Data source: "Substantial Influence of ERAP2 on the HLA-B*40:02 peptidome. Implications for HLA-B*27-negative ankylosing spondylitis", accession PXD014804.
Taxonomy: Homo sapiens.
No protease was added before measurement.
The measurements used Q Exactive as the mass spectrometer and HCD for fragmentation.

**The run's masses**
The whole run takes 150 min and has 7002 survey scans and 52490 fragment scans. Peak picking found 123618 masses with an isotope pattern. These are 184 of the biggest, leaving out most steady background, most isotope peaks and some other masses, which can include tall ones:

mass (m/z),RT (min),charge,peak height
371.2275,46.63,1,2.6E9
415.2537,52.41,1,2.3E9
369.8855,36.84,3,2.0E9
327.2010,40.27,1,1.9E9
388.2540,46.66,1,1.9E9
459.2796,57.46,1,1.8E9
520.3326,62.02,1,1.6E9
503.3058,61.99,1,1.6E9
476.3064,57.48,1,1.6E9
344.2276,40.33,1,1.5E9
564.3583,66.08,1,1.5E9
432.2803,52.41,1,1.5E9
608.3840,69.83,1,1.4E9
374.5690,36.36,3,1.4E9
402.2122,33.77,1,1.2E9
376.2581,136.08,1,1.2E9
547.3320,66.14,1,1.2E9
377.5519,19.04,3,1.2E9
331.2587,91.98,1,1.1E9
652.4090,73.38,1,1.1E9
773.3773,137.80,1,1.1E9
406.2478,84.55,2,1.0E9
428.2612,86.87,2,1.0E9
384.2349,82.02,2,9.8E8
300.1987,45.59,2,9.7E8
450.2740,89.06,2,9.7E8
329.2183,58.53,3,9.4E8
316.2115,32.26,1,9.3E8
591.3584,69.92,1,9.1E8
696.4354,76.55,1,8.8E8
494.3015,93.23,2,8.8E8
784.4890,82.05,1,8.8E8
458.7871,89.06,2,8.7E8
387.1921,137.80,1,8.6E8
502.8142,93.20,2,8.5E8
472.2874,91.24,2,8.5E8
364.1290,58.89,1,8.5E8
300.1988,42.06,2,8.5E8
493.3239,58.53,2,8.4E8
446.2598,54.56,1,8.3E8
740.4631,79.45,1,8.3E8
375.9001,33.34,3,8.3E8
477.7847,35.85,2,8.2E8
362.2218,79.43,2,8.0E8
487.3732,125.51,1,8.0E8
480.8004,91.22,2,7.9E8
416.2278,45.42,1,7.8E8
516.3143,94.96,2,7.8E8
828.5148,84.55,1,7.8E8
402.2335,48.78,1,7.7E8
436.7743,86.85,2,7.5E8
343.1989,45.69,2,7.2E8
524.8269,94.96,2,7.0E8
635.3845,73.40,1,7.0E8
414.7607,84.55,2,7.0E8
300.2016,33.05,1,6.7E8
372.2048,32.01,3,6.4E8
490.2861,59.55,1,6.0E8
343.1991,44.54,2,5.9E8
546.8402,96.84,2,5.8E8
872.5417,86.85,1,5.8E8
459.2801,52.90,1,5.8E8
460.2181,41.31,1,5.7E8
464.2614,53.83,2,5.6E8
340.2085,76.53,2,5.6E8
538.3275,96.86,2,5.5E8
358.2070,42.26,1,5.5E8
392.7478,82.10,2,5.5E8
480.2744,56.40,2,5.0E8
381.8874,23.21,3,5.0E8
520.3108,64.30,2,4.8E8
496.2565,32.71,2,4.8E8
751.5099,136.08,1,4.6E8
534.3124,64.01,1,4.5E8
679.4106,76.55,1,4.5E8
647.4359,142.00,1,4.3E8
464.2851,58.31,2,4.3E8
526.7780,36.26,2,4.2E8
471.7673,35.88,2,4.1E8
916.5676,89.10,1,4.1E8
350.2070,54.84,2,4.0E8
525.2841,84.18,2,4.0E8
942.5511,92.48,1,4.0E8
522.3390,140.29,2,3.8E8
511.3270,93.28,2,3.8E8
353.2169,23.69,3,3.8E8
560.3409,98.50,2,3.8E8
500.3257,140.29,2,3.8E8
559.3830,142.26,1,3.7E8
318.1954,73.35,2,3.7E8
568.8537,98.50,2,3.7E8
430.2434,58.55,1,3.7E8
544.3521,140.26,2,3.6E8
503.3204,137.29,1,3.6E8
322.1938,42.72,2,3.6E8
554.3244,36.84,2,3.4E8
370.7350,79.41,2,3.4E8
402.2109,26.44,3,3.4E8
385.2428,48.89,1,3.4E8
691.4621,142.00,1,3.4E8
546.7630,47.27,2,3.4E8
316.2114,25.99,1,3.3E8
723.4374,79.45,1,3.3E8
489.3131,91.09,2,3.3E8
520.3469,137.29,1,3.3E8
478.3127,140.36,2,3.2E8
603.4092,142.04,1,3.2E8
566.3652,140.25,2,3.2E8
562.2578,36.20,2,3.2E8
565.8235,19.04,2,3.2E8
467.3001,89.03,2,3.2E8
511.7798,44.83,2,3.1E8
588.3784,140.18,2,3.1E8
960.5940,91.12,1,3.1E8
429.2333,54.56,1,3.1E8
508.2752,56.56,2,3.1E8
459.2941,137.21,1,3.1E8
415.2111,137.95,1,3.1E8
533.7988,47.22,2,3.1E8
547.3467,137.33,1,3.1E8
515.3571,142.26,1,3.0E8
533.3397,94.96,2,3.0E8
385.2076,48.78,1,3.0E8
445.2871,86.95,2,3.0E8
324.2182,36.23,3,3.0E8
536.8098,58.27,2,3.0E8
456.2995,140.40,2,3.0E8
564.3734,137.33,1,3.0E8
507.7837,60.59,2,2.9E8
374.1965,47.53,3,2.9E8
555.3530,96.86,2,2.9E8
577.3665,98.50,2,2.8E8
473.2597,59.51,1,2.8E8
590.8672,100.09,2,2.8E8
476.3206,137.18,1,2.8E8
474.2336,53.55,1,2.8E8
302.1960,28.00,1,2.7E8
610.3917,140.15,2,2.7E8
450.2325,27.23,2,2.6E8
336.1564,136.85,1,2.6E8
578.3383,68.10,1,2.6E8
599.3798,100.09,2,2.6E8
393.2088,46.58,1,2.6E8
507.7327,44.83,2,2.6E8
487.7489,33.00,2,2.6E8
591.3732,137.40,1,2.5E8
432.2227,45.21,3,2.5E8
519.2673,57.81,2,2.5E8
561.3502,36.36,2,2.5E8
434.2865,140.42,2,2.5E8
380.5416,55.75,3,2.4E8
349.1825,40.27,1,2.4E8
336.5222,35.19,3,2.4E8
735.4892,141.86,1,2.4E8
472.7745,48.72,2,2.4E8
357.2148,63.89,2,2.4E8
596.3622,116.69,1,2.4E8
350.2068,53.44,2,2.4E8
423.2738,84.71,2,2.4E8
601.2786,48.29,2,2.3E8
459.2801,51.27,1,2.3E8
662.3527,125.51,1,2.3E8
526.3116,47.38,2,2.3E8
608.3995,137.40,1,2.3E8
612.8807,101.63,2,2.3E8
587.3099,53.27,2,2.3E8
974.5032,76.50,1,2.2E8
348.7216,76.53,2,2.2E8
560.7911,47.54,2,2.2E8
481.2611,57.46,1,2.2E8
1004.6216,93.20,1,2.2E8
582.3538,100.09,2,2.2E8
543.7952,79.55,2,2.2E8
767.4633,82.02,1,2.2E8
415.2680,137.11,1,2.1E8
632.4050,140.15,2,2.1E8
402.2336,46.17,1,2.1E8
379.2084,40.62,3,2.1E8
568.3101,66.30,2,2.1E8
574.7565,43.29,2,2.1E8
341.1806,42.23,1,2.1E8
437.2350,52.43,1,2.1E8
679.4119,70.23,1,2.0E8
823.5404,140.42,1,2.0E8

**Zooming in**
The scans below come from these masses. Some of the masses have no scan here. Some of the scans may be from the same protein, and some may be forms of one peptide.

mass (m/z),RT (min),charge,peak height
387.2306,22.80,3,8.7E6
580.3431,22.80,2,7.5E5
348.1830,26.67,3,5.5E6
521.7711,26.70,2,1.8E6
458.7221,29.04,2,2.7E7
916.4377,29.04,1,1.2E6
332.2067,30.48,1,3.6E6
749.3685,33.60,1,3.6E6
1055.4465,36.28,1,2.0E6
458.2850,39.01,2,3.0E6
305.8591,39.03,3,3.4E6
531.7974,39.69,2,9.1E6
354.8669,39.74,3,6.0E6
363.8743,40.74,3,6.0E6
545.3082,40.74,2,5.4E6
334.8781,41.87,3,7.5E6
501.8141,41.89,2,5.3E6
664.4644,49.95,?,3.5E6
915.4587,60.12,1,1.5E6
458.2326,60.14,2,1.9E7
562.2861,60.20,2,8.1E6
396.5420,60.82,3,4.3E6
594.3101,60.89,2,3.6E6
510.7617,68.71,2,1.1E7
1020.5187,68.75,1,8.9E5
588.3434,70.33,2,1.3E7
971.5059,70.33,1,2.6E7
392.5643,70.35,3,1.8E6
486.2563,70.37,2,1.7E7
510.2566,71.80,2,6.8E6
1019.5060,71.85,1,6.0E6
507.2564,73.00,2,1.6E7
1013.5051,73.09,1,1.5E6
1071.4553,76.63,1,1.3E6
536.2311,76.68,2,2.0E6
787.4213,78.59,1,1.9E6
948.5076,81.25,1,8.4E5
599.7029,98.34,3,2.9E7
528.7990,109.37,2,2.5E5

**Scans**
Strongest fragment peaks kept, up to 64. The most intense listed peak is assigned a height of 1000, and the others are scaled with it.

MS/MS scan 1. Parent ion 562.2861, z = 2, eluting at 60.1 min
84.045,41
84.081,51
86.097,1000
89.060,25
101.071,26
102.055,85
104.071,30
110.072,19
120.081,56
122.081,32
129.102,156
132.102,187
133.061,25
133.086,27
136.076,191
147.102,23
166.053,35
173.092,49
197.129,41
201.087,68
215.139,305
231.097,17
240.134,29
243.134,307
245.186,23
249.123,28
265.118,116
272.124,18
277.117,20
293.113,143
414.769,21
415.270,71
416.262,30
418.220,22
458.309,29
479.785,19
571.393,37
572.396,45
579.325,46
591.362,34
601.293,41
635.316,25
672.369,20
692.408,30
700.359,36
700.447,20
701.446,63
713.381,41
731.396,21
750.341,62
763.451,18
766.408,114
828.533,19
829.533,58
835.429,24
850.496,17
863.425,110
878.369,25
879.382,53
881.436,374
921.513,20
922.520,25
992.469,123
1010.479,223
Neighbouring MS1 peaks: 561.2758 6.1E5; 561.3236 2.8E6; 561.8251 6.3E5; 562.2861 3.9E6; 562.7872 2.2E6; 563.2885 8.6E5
First choice: IEDSRVYEL
Confidence in the match: 0.99
Source protein: Microprocessor complex subunit DGCR8 (DGCR8, Q8WYQ5)
Peak identities: 84.045 (Imm-E-H2O), 86.097 (Imm-L/I), 102.055 (Imm-E), 132.102 (y1+), 136.076 (Imm-Y), 215.139 (a2+), 243.134 (b2+), 265.118 (internal YE-CO), 293.113 (internal YE), 601.293 (b5+), 672.369 (a6+), 700.359 (b6+), 766.408 (y6+), 835.429 (a7+), 863.425 (b7+), 881.436 (y7+), 992.469 (b8+), 1010.479 (y8+)

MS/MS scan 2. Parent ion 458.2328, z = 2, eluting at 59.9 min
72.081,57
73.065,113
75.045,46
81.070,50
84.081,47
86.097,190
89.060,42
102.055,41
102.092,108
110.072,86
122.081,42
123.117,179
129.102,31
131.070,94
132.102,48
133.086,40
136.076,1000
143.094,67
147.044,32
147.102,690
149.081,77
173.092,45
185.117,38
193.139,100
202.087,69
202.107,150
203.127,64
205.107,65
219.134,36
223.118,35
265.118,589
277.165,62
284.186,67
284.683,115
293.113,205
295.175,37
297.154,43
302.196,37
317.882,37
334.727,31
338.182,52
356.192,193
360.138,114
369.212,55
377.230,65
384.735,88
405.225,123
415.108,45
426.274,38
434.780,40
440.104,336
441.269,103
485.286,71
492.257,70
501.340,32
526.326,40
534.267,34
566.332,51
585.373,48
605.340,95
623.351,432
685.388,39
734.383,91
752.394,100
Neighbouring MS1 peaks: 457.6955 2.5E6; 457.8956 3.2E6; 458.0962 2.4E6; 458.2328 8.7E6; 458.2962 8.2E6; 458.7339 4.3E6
First choice: YEGPLHSL
Confidence in the match: 0.99
Source protein: Transcription factor 4 (TCF4, P15884)
Peak identities: 86.097 (Imm-L/I), 102.055 (Imm-E), 110.072 (Imm-H), 132.102 (y1+), 136.076 (Imm-Y), 219.134 (y2+), 265.118 (a2+), 293.113 (b2+), 338.182 (y3-H2O+), 356.192 (y3+), 405.225 (internal GPLH), 566.332 (y5+), 605.340 (y6-H2O+), 623.351 (y6+), 734.383 (y7-H2O+), 752.394 (y7+)

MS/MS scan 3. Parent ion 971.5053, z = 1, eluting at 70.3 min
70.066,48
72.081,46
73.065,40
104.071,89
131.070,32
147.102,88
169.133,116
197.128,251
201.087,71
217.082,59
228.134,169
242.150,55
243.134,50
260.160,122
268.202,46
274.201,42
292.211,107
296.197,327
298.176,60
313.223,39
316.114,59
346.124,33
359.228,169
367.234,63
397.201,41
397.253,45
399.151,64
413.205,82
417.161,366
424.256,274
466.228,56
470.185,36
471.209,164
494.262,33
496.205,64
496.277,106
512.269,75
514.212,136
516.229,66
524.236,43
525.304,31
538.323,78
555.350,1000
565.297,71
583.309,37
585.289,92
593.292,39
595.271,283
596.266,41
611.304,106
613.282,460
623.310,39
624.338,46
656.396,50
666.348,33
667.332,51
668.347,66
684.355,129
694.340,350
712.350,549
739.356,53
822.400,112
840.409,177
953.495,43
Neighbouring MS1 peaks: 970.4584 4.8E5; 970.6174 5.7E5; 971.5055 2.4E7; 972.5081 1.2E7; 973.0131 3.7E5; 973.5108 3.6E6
First choice: AEDTPVVQL
Confidence in the match: 0.99
Source protein: Transforming acidic coiled-coil-containing protein 3 (TACC3, Q9Y6A5)
Peak identities: 70.066 (Imm-P), 72.081 (Imm-V), 169.133 (internal PV-CO), 197.128 (internal PV), 201.087 (b2+), 217.082 (internal DT), 228.134 (internal VQ), 242.150 (y2-H2O+), 260.160 (y2+), 296.197 (internal PVV), 298.176 (internal TPV), 316.114 (b3+), 346.124 (internal EDT), 359.228 (y3+), 399.151 (b4-H2O+), 413.205 (internal DTPV), 417.161 (b4+), 424.256 (internal PVVQ), 496.205 (b5-H2O+), 514.212 (b5+), 538.323 (y5-NH3+), 555.350 (y5+), 585.289 (a6+), 595.271 (b6-H2O+), 613.282 (b6+), 656.396 (y6+), 684.355 (a7+), 694.340 (b7-H2O+), 712.350 (b7+), 822.400 (b8-H2O+), 840.409 (b8+), 953.495 (prec-H2O+)

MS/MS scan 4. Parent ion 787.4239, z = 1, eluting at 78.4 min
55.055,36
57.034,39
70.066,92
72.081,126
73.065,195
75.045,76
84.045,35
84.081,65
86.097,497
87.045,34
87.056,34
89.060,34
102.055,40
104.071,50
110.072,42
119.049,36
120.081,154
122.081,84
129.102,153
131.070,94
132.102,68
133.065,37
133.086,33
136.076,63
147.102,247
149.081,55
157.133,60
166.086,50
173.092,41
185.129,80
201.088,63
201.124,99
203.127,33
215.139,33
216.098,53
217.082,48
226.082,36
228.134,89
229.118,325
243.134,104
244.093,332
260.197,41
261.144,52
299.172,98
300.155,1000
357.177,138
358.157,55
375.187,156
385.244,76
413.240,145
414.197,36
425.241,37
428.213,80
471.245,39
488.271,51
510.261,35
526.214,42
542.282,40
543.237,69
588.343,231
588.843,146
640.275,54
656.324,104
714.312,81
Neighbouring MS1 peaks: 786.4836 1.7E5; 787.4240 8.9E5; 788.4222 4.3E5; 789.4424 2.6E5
First choice: ALDINEL
Confidence in the match: 0.80
Peak identities: 84.045 (Imm-E-H2O), 86.097 (Imm-L/I), 87.056 (Imm-N), 102.055 (Imm-E), 132.102 (y1+), 157.133 (a2+), 185.129 (b2+), 243.134 (y2-H2O+), 261.144 (y2+), 300.155 (b3+), 357.177 (y3-H2O+), 375.187 (y3+), 385.244 (a4+), 413.240 (b4+), 471.245 (y4-NH3+), 488.271 (y4+), 656.324 (b6+)

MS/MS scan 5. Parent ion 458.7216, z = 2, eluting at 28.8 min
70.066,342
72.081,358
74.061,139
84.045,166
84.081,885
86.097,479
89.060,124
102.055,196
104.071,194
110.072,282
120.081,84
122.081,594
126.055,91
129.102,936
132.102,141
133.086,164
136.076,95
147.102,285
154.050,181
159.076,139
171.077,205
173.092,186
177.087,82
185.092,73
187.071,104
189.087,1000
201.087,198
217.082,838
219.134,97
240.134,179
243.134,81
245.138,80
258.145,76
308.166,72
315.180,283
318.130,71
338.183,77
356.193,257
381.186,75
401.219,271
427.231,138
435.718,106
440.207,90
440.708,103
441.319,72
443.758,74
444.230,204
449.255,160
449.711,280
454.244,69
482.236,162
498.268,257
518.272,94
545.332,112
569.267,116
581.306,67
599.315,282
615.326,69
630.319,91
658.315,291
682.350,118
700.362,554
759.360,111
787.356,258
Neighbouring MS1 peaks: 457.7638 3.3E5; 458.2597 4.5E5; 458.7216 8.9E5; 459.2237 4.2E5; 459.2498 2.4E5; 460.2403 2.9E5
First choice: SETTAAHSL
Confidence in the match: 0.99
Source protein: Serine/threonine-protein kinase Nek6 (NEK6, Q9HC98)
Peak identities: 74.061 (Imm-T), 84.045 (Imm-E-H2O), 86.097 (Imm-L/I), 102.055 (Imm-E), 110.072 (Imm-H), 132.102 (y1+), 189.087 (a2+), 217.082 (b2+), 219.134 (y2+), 318.130 (b3+), 338.183 (y3-H2O+), 356.193 (y3+), 381.186 (internal TAAH), 427.231 (y4+), 498.268 (y5+), 581.306 (y6-H2O+), 599.315 (y6+), 682.350 (y7-H2O+), 700.362 (y7+)

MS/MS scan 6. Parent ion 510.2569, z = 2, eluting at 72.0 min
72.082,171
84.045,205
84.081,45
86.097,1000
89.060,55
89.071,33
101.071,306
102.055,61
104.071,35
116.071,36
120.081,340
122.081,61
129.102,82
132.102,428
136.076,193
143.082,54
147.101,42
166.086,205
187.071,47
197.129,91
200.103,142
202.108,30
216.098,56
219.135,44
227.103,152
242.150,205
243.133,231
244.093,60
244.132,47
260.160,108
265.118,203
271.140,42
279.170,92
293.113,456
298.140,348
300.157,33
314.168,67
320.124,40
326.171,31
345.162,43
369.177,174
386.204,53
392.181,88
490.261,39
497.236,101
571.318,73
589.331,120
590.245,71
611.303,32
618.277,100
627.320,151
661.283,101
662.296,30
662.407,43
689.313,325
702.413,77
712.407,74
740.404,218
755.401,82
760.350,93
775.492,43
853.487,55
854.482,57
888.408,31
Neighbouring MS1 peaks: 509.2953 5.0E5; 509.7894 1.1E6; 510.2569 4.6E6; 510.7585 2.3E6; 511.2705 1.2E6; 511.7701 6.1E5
First choice: YEVPEAAQL
Confidence in the match: 0.99
Source protein: Poly(U)-binding-splicing factor PUF60 (PUF60, Q9UHX1)
Peak identities: 72.082 (Imm-V), 84.045 (Imm-E-H2O), 86.097 (Imm-L/I), 101.071 (Imm-Q), 102.055 (Imm-E), 132.102 (y1+), 136.076 (Imm-Y), 143.082 (internal AA), 197.129 (internal VP), 200.103 (internal AQ), 227.103 (internal PE), 242.150 (y2-H2O+), 243.133 (y2-NH3+), 260.160 (y2+), 265.118 (a2+), 271.140 (internal AAQ), 293.113 (b2+), 298.140 (internal PEA), 314.168 (y3-NH3+), 326.171 (internal EVP), 369.177 (internal PEAA), 392.181 (b3+), 497.236 (internal PEAAQ), 611.303 (y6-NH3+), 618.277 (b5+), 689.313 (b6+), 760.350 (b7+), 888.408 (b8+)

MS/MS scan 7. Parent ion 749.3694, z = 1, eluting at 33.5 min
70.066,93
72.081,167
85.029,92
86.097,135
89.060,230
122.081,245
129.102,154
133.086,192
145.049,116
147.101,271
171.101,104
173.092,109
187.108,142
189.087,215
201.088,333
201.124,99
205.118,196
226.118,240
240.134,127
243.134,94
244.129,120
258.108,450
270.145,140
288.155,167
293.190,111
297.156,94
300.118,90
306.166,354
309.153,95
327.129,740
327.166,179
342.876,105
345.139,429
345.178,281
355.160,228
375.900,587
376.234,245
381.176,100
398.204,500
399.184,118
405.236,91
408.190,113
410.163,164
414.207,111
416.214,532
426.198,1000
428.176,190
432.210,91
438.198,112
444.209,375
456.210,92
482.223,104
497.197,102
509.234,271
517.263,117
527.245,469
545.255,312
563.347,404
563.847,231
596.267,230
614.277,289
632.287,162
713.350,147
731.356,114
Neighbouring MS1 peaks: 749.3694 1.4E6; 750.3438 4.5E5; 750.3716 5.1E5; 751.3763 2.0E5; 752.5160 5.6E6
First choice: AEGSVTSV
Confidence in the match: 0.99
Source protein: X-ray repair cross-complementing protein 5 (XRCC5, P13010)
Peak identities: 72.081 (Imm-V), 173.092 (a2+), 187.108 (y2-H2O+), 201.088 (b2+), 205.118 (y2+), 226.118 (internal GSV-H2O), 244.129 (internal GSV), 258.108 (b3+), 288.155 (y3-H2O+), 306.166 (y3+), 327.129 (b4-H2O+), 345.139 (b4+), 345.178 (internal GSVT), 405.236 (y4+), 416.214 (a5+), 426.198 (b5-H2O+), 444.209 (b5+), 517.263 (a6+), 527.245 (b6-H2O+), 545.255 (b6+), 614.277 (b7-H2O+), 632.287 (b7+), 731.356 (prec-H2O+)

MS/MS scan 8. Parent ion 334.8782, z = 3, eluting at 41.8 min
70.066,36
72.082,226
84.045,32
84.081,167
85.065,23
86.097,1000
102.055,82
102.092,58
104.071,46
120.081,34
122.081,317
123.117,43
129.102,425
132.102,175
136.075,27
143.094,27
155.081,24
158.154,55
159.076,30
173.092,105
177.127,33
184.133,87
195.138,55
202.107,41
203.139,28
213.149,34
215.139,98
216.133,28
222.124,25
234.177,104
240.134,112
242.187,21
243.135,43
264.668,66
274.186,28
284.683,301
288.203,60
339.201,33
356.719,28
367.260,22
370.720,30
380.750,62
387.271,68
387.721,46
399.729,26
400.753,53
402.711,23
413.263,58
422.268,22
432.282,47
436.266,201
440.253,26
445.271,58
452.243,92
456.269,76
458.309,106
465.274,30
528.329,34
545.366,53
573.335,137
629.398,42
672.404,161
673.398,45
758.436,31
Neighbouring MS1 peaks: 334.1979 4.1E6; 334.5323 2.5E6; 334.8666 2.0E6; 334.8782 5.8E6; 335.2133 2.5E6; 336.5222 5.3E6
First choice: LESKLKTAL
Confidence in the match: 0.99
Source protein: Long-chain-fatty-acid--CoA ligase 4 (ACSL4, O60488)
Peak identities: 84.045 (Imm-E-H2O), 84.081 (Imm-K-NH3), 86.097 (Imm-L/I), 102.055 (Imm-E), 132.102 (y1+), 203.139 (y2+), 215.139 (a2+), 243.135 (b2+), 380.750 (y7++), 432.282 (y4+), 436.266 (b8++), 440.253 (b4-H2O+), 445.271 (y8++), 545.366 (y5+)

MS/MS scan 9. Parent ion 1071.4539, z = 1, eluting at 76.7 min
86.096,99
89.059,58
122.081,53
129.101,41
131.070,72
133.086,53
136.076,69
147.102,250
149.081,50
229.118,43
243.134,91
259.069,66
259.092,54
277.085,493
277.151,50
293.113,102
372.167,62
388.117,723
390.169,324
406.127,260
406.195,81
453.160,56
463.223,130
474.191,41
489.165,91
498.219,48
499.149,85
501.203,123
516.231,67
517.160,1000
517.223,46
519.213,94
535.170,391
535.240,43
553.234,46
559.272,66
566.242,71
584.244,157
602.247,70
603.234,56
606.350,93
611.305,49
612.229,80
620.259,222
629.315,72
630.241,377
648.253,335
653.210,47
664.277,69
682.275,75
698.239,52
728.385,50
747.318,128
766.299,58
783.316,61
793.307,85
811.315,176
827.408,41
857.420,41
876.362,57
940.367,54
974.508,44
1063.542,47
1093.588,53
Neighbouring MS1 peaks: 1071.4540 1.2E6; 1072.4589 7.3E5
First choice: EEM[+15.9949]ELYEL
Confidence in the match: 0.99
Source protein: Mitotic-spindle organizing protein 2A (MZT2A, Q6P582) (or a close relative)
Peak identities: 86.096 (Imm-L/I), 136.076 (Imm-Y), 243.134 (y2-H2O+), 259.092 (b2+), 390.169 (internal M[+15.9949]EL), 406.127 (b3+), 406.195 (y3-H2O+), 517.160 (b4-H2O+), 519.213 (internal EM[+15.9949]EL), 535.170 (b4+), 535.240 (internal ELYE), 553.234 (internal M[+15.9949]ELY), 620.259 (a5+), 630.241 (b5-H2O+), 648.253 (b5+), 747.318 (b6-CH4SO+), 793.307 (b6-H2O+), 811.315 (b6+), 876.362 (b7-CH4SO+), 940.367 (b7+)

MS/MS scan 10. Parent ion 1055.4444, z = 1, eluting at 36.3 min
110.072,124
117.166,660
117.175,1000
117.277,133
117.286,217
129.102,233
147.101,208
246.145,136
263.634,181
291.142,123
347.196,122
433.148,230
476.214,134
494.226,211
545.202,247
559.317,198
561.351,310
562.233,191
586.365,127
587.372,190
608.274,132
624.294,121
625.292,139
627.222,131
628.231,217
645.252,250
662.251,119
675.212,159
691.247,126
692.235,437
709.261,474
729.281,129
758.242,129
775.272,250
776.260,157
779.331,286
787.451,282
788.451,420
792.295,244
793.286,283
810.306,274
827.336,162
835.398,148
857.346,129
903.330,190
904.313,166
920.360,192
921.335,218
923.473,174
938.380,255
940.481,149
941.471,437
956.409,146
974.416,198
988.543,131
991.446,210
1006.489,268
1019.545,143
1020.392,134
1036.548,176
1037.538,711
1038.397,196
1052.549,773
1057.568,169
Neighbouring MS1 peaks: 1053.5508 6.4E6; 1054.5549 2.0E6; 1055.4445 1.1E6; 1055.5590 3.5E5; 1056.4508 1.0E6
First choice: FENGNM[+15.9949]TQV
Confidence in the match: 0.99
Source protein: Calponin-3 (CNN3, Q15417)
Peak identities: 246.145 (y2+), 347.196 (y3+), 433.148 (internal NGNM[+15.9949]), 476.214 (y4-H2O+), 494.226 (y4+), 545.202 (b5-NH3+), 562.233 (b5+), 608.274 (y5+), 691.247 (b6-H2O+), 692.235 (b6-NH3+), 709.261 (b6+), 779.331 (y7+), 792.295 (b7-H2O+), 793.286 (b7-NH3+), 810.306 (b7+), 920.360 (b8-H2O+), 921.335 (b8-NH3+), 938.380 (b8+), 991.446 (prec-CH4SO+)

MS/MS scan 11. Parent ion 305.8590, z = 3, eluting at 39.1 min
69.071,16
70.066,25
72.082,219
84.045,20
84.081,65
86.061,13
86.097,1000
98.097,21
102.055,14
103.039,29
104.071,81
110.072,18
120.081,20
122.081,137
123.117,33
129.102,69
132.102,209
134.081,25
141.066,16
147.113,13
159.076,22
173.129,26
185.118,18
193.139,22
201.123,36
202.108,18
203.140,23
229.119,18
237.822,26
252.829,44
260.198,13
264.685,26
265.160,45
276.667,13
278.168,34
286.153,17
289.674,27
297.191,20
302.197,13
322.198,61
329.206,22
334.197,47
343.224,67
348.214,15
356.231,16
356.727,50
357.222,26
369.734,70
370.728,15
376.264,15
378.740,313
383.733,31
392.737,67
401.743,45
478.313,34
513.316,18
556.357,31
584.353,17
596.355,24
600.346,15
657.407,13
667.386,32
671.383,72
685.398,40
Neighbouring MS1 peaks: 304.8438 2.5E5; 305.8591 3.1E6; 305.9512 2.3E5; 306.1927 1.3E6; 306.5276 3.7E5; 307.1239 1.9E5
First choice: LDRKTVAL
Confidence in the match: 0.95
Source protein: Serine/threonine-protein kinase Nek6 (NEK6, Q9HC98)
Peak identities: 72.082 (Imm-V), 84.081 (Imm-K-NH3), 86.097 (Imm-L/I), 132.102 (y1+), 201.123 (a2+), 203.140 (y2+), 229.119 (b2+), 348.214 (b6-H2O++), 357.222 (b6++), 383.733 (b7-H2O++), 392.737 (b7++), 401.743 (y7++), 513.316 (b4+), 596.355 (b5-H2O+)

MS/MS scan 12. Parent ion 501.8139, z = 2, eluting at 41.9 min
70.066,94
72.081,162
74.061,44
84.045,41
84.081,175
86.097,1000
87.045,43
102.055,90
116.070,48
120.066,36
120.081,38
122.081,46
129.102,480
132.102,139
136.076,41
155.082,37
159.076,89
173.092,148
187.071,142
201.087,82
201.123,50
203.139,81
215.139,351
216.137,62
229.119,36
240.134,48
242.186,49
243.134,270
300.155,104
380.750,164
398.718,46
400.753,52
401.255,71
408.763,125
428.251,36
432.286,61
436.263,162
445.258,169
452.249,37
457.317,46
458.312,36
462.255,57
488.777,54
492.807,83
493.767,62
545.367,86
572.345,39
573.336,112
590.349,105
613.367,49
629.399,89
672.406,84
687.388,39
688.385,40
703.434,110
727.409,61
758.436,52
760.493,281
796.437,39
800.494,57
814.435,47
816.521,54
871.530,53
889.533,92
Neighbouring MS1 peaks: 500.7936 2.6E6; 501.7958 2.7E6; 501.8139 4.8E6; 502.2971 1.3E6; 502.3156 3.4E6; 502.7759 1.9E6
Same neutral mass as scan 8, in a different charge state and at about the same time. Shared peaks include that scan's b2+, b8++, y1+, y2+, y4+, y5+ and y7++.
First choice: LESKLKTAL
Confidence in the match: 0.99
Source protein: Long-chain-fatty-acid--CoA ligase 4 (ACSL4, O60488)
Peak identities: 74.061 (Imm-T), 84.045 (Imm-E-H2O), 84.081 (Imm-K-NH3), 86.097 (Imm-L/I), 102.055 (Imm-E), 132.102 (y1+), 155.082 (internal TA-H2O), 173.092 (internal TA), 203.139 (y2+), 215.139 (a2+), 242.186 (internal KL), 243.134 (b2+), 380.750 (y7++), 400.753 (b7++), 432.286 (y4+), 436.263 (b8++), 457.317 (internal SKLK), 492.807 (prec-H2O++), 545.367 (y5+), 760.493 (y7+), 800.494 (b7+), 871.530 (b8+), 889.533 (y8+)
Further peaks fit a co-eluting peptide: GELLKKSDL (2+, m/z 501.80): 187.071 (b2+), 300.155 (b3+), 462.255 (y4+), 590.349 (y5+), 703.434 (y6+), 816.521 (y7+)

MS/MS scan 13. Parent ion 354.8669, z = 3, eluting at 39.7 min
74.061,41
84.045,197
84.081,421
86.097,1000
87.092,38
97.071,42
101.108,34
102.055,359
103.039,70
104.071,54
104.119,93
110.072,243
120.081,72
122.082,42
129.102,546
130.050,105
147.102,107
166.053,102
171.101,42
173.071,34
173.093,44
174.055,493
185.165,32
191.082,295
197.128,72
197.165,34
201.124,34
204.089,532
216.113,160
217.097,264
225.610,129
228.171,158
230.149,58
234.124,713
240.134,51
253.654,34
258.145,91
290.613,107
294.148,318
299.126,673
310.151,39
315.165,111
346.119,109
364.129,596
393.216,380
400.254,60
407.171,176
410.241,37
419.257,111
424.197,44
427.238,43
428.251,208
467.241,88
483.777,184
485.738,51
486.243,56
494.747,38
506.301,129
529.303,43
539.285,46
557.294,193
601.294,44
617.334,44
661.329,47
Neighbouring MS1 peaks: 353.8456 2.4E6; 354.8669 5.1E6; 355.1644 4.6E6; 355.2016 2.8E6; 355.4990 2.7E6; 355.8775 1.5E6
First choice: KEGLEIVKM[+15.9949]
Confidence in the match: 0.99
Source protein: X-ray repair cross-complementing protein 5 (XRCC5, P13010)
Peak identities: 84.045 (Imm-E-H2O), 84.081 (Imm-K-NH3), 86.097 (Imm-L/I), 101.108 (a1+), 102.055 (Imm-E), 166.053 (y1+), 230.149 (a2+), 240.134 (b2-H2O+), 253.654 (y4++), 258.145 (b2+), 294.148 (y2+), 315.165 (b3+), 393.216 (y3+), 400.254 (a4+), 410.241 (b4-H2O+), 428.251 (b4+), 506.301 (y4+), 539.285 (b5-H2O+), 557.294 (b5+), 617.334 (y5-H2O+)

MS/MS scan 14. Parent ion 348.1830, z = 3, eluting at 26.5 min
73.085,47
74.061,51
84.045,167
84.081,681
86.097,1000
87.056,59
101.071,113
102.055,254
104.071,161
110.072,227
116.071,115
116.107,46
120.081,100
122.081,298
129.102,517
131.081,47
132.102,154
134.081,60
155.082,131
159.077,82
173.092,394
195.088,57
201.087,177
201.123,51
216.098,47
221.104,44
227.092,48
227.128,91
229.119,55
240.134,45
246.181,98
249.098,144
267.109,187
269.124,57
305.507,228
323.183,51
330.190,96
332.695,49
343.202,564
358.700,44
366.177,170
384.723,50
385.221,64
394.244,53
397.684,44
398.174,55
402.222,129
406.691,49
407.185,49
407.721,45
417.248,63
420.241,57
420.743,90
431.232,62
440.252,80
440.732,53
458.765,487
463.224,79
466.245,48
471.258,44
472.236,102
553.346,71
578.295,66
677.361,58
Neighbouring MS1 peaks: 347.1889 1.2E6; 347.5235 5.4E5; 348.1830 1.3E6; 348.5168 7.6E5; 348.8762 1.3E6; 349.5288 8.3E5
First choice: VEHVGM[+15.9949]KNL
Confidence in the match: 0.98
Source protein: Pumilio homolog 3 (PUM3, Q15397)
Peak identities: 84.045 (Imm-E-H2O), 84.081 (Imm-K-NH3), 86.097 (Imm-L/I), 87.056 (Imm-N), 102.055 (Imm-E), 110.072 (Imm-H), 132.102 (y1+), 201.123 (a2+), 229.119 (b2+), 366.177 (b3+), 472.236 (y8++), 578.295 (y5+), 677.361 (y6+)

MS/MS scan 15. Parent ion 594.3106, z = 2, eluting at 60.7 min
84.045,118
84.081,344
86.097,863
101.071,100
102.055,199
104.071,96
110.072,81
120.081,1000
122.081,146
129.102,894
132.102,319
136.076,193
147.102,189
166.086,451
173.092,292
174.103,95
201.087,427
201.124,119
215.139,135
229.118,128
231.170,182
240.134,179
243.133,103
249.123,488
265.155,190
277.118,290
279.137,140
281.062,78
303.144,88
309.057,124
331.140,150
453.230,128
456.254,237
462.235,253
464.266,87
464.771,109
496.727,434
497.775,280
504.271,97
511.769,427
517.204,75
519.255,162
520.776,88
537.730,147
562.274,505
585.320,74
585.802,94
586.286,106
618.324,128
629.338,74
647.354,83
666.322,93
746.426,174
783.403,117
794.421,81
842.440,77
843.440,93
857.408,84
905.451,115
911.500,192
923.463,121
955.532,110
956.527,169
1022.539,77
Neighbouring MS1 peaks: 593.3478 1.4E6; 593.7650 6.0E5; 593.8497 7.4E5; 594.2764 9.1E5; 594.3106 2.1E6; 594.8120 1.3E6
First choice: FEKNFKEVF
Confidence in the match: 0.99
Source protein: Nuclear body protein SP140 (SP140, Q13342)
Peak identities: 84.045 (Imm-E-H2O), 84.081 (Imm-K-NH3), 102.055 (Imm-E), 120.081 (Imm-F), 166.086 (y1+), 249.123 (a2+), 265.155 (y2+), 277.118 (b2+), 453.230 (b7-H2O++), 456.254 (y7++), 462.235 (b7++), 511.769 (b8++), 519.255 (b4+), 520.776 (y8++), 666.322 (b5+), 783.403 (y6+), 794.421 (b6+), 905.451 (b7-H2O+), 911.500 (y7+), 923.463 (b7+), 1022.539 (b8+)

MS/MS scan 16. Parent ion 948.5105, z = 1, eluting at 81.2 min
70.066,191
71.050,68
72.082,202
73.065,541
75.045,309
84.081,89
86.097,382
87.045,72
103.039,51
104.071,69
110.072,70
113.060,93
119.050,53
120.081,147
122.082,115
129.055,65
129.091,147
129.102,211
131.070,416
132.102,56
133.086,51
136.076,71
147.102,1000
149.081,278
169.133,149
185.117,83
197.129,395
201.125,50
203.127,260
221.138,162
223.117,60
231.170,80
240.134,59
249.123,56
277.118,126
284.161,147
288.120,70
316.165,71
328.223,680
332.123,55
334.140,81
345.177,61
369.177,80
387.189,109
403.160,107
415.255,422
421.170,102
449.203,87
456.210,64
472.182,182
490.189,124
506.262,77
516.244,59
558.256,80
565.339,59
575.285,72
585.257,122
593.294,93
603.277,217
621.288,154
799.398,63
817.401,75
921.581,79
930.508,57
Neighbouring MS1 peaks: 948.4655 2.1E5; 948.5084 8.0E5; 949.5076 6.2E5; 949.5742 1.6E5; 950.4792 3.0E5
First choice: FEGSLSPVI
Confidence in the match: 0.90
Source protein: Anaphase-promoting complex subunit 1 (ANAPC1, Q9H1A4)
Peak identities: 70.066 (Imm-P), 72.082 (Imm-V), 86.097 (Imm-L/I), 120.081 (Imm-F), 132.102 (y1+), 231.170 (y2+), 249.123 (a2+), 277.118 (b2+), 284.161 (internal SPV), 328.223 (y3+), 334.140 (b3+), 345.177 (internal GSLS), 387.189 (internal EGSL), 403.160 (b4-H2O+), 415.255 (y4+), 421.170 (b4+), 516.244 (b5-H2O+), 593.294 (a6+), 603.277 (b6-H2O+), 621.288 (b6+), 799.398 (b8-H2O+), 817.401 (b8+)

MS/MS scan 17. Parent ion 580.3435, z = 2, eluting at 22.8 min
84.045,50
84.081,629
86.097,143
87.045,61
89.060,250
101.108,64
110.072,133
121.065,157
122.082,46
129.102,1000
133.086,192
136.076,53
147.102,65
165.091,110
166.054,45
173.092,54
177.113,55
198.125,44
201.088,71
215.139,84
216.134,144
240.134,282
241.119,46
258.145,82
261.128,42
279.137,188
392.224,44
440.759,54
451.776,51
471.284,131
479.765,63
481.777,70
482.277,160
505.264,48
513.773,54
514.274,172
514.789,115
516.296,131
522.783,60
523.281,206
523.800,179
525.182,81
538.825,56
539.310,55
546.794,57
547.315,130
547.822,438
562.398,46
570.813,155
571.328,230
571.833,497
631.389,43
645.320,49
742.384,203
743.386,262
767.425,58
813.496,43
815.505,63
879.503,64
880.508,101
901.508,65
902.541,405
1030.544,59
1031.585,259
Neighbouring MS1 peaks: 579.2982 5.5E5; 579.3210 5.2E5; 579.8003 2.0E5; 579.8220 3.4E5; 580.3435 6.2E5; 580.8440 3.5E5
First choice: KESALRKQSL
Confidence in the match: 0.99
Source protein: Transforming acidic coiled-coil-containing protein 3 (TACC3, Q9Y6A5)
Peak identities: 84.045 (Imm-E-H2O), 84.081 (Imm-K-NH3), 86.097 (Imm-L/I), 101.108 (a1+), 240.134 (b2-H2O+), 241.119 (b2-NH3+), 258.145 (b2+), 451.776 (y8++), 471.284 (b8++), 516.296 (y9++), 571.833 (prec-NH3++), 631.389 (y5+), 813.496 (b7+), 815.505 (y7+), 902.541 (y8+), 1031.585 (y9+)

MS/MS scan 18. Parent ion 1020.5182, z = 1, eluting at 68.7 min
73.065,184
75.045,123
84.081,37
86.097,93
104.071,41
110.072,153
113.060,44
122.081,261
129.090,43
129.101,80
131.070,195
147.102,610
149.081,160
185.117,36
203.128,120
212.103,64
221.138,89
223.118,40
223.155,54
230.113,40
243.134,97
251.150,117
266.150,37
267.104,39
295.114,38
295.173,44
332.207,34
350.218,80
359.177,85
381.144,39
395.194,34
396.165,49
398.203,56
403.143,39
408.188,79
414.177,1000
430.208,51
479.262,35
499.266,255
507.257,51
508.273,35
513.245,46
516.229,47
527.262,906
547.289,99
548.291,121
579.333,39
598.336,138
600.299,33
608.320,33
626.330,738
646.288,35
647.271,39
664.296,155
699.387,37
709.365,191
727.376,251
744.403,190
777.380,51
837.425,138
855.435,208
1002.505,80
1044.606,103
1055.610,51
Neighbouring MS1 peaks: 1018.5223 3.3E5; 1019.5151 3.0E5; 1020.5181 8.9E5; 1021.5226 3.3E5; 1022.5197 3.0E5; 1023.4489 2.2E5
First choice: FEHIVTQF
Confidence in the match: 0.99
Source protein: Nicotinamide phosphoribosyltransferase (NAMPT, P43490)
Peak identities: 86.097 (Imm-L/I), 110.072 (Imm-H), 212.103 (internal TQ-H2O), 223.155 (internal HI-CO), 230.113 (internal TQ), 251.150 (internal HI), 350.218 (internal HIV), 395.194 (y3+), 414.177 (b3+), 479.262 (internal EHIV), 499.266 (a4+), 527.262 (b4+), 598.336 (a5+), 608.320 (b5-H2O+), 626.330 (b5+), 699.387 (a6+), 709.365 (b6-H2O+), 727.376 (b6+), 744.403 (y6+), 837.425 (b7-H2O+), 855.435 (b7+), 1002.505 (prec-H2O+)

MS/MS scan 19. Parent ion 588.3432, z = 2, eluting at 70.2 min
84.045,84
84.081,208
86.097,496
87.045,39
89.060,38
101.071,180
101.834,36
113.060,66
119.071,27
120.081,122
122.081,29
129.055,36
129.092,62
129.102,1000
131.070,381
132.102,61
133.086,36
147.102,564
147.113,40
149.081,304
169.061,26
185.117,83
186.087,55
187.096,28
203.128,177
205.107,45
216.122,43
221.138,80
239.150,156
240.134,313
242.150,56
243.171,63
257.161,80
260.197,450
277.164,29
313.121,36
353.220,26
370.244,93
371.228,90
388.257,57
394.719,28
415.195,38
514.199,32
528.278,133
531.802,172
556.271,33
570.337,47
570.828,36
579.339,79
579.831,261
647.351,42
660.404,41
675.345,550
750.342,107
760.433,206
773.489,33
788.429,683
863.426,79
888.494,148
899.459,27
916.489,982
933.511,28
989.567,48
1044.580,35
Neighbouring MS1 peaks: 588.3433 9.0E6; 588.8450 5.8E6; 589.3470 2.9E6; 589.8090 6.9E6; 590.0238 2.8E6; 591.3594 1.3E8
First choice: REELFIQKL
Confidence in the match: 0.99
Source protein: Serine/threonine-protein phosphatase 2A 56 kDa regulatory subunit delta isoform (PPP2R5D, Q14738)
Peak identities: 84.045 (Imm-E-H2O), 84.081 (Imm-K-NH3), 86.097 (Imm-L/I), 101.071 (Imm-Q), 120.081 (Imm-F), 132.102 (y1+), 242.150 (internal IQ), 243.171 (y2-NH3+), 257.161 (internal QK), 260.197 (y2+), 370.244 (y3-H2O+), 371.228 (y3-NH3+), 388.257 (y3+), 394.719 (b6++), 415.195 (b3+), 528.278 (b4+), 579.339 (prec-H2O++), 579.831 (prec-NH3++), 647.351 (a5+), 675.345 (b5+), 760.433 (a6+), 788.429 (b6+), 888.494 (a7+), 899.459 (b7-NH3+), 916.489 (b7+), 1044.580 (b8+)

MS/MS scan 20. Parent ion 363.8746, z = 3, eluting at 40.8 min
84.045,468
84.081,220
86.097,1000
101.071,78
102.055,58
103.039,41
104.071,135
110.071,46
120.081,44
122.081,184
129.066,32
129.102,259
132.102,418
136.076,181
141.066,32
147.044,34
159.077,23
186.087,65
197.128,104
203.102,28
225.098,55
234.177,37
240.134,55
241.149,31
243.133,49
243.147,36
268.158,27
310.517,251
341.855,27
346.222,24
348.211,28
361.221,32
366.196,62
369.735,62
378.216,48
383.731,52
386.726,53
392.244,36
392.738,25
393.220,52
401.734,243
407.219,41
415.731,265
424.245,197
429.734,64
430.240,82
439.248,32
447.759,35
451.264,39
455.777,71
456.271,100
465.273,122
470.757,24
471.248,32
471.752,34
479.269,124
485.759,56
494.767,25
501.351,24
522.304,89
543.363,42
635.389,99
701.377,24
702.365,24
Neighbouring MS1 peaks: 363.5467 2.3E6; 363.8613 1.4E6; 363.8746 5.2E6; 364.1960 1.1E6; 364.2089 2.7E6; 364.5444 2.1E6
First choice: KELGRM[+15.9949]VQL
Confidence in the match: 0.90
Source protein: Transcription factor 4 (TCF4, P15884)
Peak identities: 84.045 (Imm-E-H2O), 84.081 (Imm-K-NH3), 86.097 (Imm-L/I), 101.071 (Imm-Q), 102.055 (Imm-E), 132.102 (y1+), 240.134 (b2-H2O+), 243.133 (y2-NH3+), 366.196 (b6++), 407.219 (b7-NH3++), 415.731 (b7++), 470.757 (b8-H2O++), 471.248 (b8-NH3++), 471.752 (b8-NH3++ 13C), 702.365 (y6-NH3+)

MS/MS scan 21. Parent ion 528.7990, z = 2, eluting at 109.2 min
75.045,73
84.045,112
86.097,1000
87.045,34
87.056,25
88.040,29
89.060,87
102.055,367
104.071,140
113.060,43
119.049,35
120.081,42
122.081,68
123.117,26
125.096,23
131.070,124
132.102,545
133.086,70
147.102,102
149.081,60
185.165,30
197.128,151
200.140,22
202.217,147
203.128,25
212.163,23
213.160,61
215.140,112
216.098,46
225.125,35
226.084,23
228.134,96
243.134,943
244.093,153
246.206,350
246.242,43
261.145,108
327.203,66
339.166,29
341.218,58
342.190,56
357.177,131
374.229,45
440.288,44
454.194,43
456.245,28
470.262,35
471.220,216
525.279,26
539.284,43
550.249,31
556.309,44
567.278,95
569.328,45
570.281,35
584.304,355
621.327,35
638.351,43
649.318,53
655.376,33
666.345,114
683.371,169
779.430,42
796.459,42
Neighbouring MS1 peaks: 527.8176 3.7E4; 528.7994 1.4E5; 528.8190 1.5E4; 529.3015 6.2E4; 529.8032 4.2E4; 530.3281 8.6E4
First choice: NELNIVLEL
Confidence in the match: 0.99
Source protein: Serine/threonine-protein kinase Nek6 (NEK6, Q9HC98) (or a close relative)
Peak identities: 84.045 (Imm-E-H2O), 86.097 (Imm-L/I), 87.056 (a1+), 102.055 (Imm-E), 132.102 (y1+), 185.165 (internal IV-CO), 200.140 (internal LN-CO), 213.160 (internal IV), 216.098 (a2+), 226.084 (b2-H2O+), 228.134 (internal LN), 243.134 (y2-H2O+), 244.093 (b2+), 261.145 (y2+), 327.203 (internal NIV), 339.166 (b3-H2O+), 341.218 (internal LNI), 357.177 (b3+), 374.229 (y3+), 440.288 (internal LNIV), 454.194 (b4-NH3+), 470.262 (internal ELNI), 471.220 (b4+), 556.309 (a5+), 567.278 (b5-NH3+), 584.304 (b5+), 655.376 (a6+), 666.345 (b6-NH3+), 683.371 (b6+), 779.430 (b7-NH3+), 796.459 (b7+)

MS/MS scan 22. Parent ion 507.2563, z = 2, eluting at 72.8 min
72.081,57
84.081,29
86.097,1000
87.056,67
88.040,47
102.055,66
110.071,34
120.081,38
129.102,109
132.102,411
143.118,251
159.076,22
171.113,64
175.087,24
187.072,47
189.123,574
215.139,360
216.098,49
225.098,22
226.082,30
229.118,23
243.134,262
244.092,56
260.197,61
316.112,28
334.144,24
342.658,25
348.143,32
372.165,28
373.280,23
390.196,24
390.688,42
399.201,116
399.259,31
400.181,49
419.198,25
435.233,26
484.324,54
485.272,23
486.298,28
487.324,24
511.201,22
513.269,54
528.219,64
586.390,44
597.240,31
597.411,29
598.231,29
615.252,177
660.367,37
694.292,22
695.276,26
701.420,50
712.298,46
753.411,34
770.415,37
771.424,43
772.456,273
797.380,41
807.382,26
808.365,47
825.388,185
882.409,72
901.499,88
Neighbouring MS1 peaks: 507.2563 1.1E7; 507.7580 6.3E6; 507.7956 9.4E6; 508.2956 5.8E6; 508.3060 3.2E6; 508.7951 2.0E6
First choice: NEFHSPIGL
Confidence in the match: 0.99
Source protein: Myocyte-specific enhancer factor 2C (MEF2C, Q06413)
Peak identities: 86.097 (Imm-L/I), 87.056 (a1+), 102.055 (Imm-E), 110.071 (Imm-H), 120.081 (Imm-F), 132.102 (y1+), 171.113 (y2-H2O+), 189.123 (y2+), 216.098 (a2+), 225.098 (internal HS), 226.082 (b2-H2O+), 244.092 (b2+), 348.143 (b6-NH3++), 372.165 (internal FHS), 399.259 (y4+), 435.233 (internal HSPI), 528.219 (b4+), 597.240 (b5-H2O+), 615.252 (b5+), 694.292 (b6-H2O+), 695.276 (b6-NH3+), 712.298 (b6+), 770.415 (y7+), 807.382 (b7-H2O+), 808.365 (b7-NH3+), 825.388 (b7+), 882.409 (b8+)
Further peaks fit a co-eluting peptide: LEADVNIKL (2+, m/z 507.80): 243.134 (b2+), 260.197 (y2+), 373.280 (y3+), 487.324 (y4+), 586.390 (y5+), 701.420 (y6+), 772.456 (y7+), 901.499 (y8+)

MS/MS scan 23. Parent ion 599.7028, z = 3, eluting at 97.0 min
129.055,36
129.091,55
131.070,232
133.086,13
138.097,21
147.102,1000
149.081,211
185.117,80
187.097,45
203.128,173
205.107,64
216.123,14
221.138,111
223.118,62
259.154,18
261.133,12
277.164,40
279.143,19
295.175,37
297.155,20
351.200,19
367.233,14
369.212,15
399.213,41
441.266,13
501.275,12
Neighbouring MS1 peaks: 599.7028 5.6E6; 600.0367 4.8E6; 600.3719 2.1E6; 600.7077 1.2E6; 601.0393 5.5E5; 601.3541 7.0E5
First choice: no reliable match

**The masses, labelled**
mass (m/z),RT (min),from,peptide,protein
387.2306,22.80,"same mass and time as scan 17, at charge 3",KESALRKQSL,TACC3
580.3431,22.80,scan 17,KESALRKQSL,TACC3
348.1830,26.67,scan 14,VEHVGM[+15.9949]KNL,PUM3
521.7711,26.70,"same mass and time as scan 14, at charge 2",VEHVGM[+15.9949]KNL,PUM3
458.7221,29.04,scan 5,SETTAAHSL,NEK6
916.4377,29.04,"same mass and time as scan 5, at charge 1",SETTAAHSL,NEK6
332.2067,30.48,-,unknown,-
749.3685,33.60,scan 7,AEGSVTSV,XRCC5
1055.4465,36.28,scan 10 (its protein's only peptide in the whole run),FENGNM[+15.9949]TQV,CNN3 (rests on one peptide)
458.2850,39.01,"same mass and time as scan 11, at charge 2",LDRKTVAL,NEK6
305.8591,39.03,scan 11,LDRKTVAL,NEK6
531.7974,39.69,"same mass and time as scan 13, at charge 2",KEGLEIVKM[+15.9949],XRCC5
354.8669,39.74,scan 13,KEGLEIVKM[+15.9949],XRCC5
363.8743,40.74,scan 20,KELGRM[+15.9949]VQL,TCF4
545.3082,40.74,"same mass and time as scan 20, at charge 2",KELGRM[+15.9949]VQL,TCF4
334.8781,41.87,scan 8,LESKLKTAL,ACSL4
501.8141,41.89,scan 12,LESKLKTAL,ACSL4
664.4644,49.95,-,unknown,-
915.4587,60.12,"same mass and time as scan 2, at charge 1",YEGPLHSL,TCF4
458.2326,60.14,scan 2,YEGPLHSL,TCF4
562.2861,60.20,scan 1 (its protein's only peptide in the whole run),IEDSRVYEL,DGCR8 (rests on one peptide)
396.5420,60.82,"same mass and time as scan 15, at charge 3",FEKNFKEVF,SP140
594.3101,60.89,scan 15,FEKNFKEVF,SP140
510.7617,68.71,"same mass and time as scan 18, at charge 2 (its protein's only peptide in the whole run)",FEHIVTQF,NAMPT (rests on one peptide)
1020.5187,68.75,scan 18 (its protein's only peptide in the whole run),FEHIVTQF,NAMPT (rests on one peptide)
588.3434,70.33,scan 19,REELFIQKL,PPP2R5D
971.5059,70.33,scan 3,AEDTPVVQL,TACC3
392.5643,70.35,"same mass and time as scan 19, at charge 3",REELFIQKL,PPP2R5D
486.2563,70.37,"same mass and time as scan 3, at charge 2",AEDTPVVQL,TACC3
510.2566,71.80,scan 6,YEVPEAAQL,PUF60
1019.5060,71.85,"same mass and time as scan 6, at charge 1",YEVPEAAQL,PUF60
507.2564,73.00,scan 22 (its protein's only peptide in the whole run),NEFHSPIGL,MEF2C (rests on one peptide)
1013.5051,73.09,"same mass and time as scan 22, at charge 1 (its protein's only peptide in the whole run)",NEFHSPIGL,MEF2C (rests on one peptide)
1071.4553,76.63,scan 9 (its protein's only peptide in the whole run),EEM[+15.9949]ELYEL,MZT2A (or a close relative) (rests on one peptide)
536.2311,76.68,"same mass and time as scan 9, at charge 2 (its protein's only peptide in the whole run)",EEM[+15.9949]ELYEL,MZT2A (or a close relative) (rests on one peptide)
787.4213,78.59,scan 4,ALDINEL (uncertain),-
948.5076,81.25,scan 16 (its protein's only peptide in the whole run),FEGSLSPVI,ANAPC1 (rests on one peptide)
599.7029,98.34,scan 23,unknown,-
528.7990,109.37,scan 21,NELNIVLEL,NEK6 (or a close relative)

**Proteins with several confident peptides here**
- Scans 2 and 20: 2 peptides of Transcription factor 4 (TCF4, P15884). These scans cover residues 375-382 and 585-593 of its 667 residues.
- Scans 3 and 17: 2 peptides of Transforming acidic coiled-coil-containing protein 3 (TACC3, Q9Y6A5). These scans cover residues 469-477 and 550-559 of its 838 residues.
- Scans 5, 11 and 21: 3 peptides of Serine/threonine-protein kinase Nek6 (NEK6, Q9HC98). These scans cover residues 66-73, 116-124 and 199-207 of its 313 residues. 1 of the peptides could also come from a close relative.
- Scans 7 and 13: 2 peptides of X-ray repair cross-complementing protein 5 (XRCC5, P13010). These scans cover residues 202-210 and 582-589 of its 732 residues.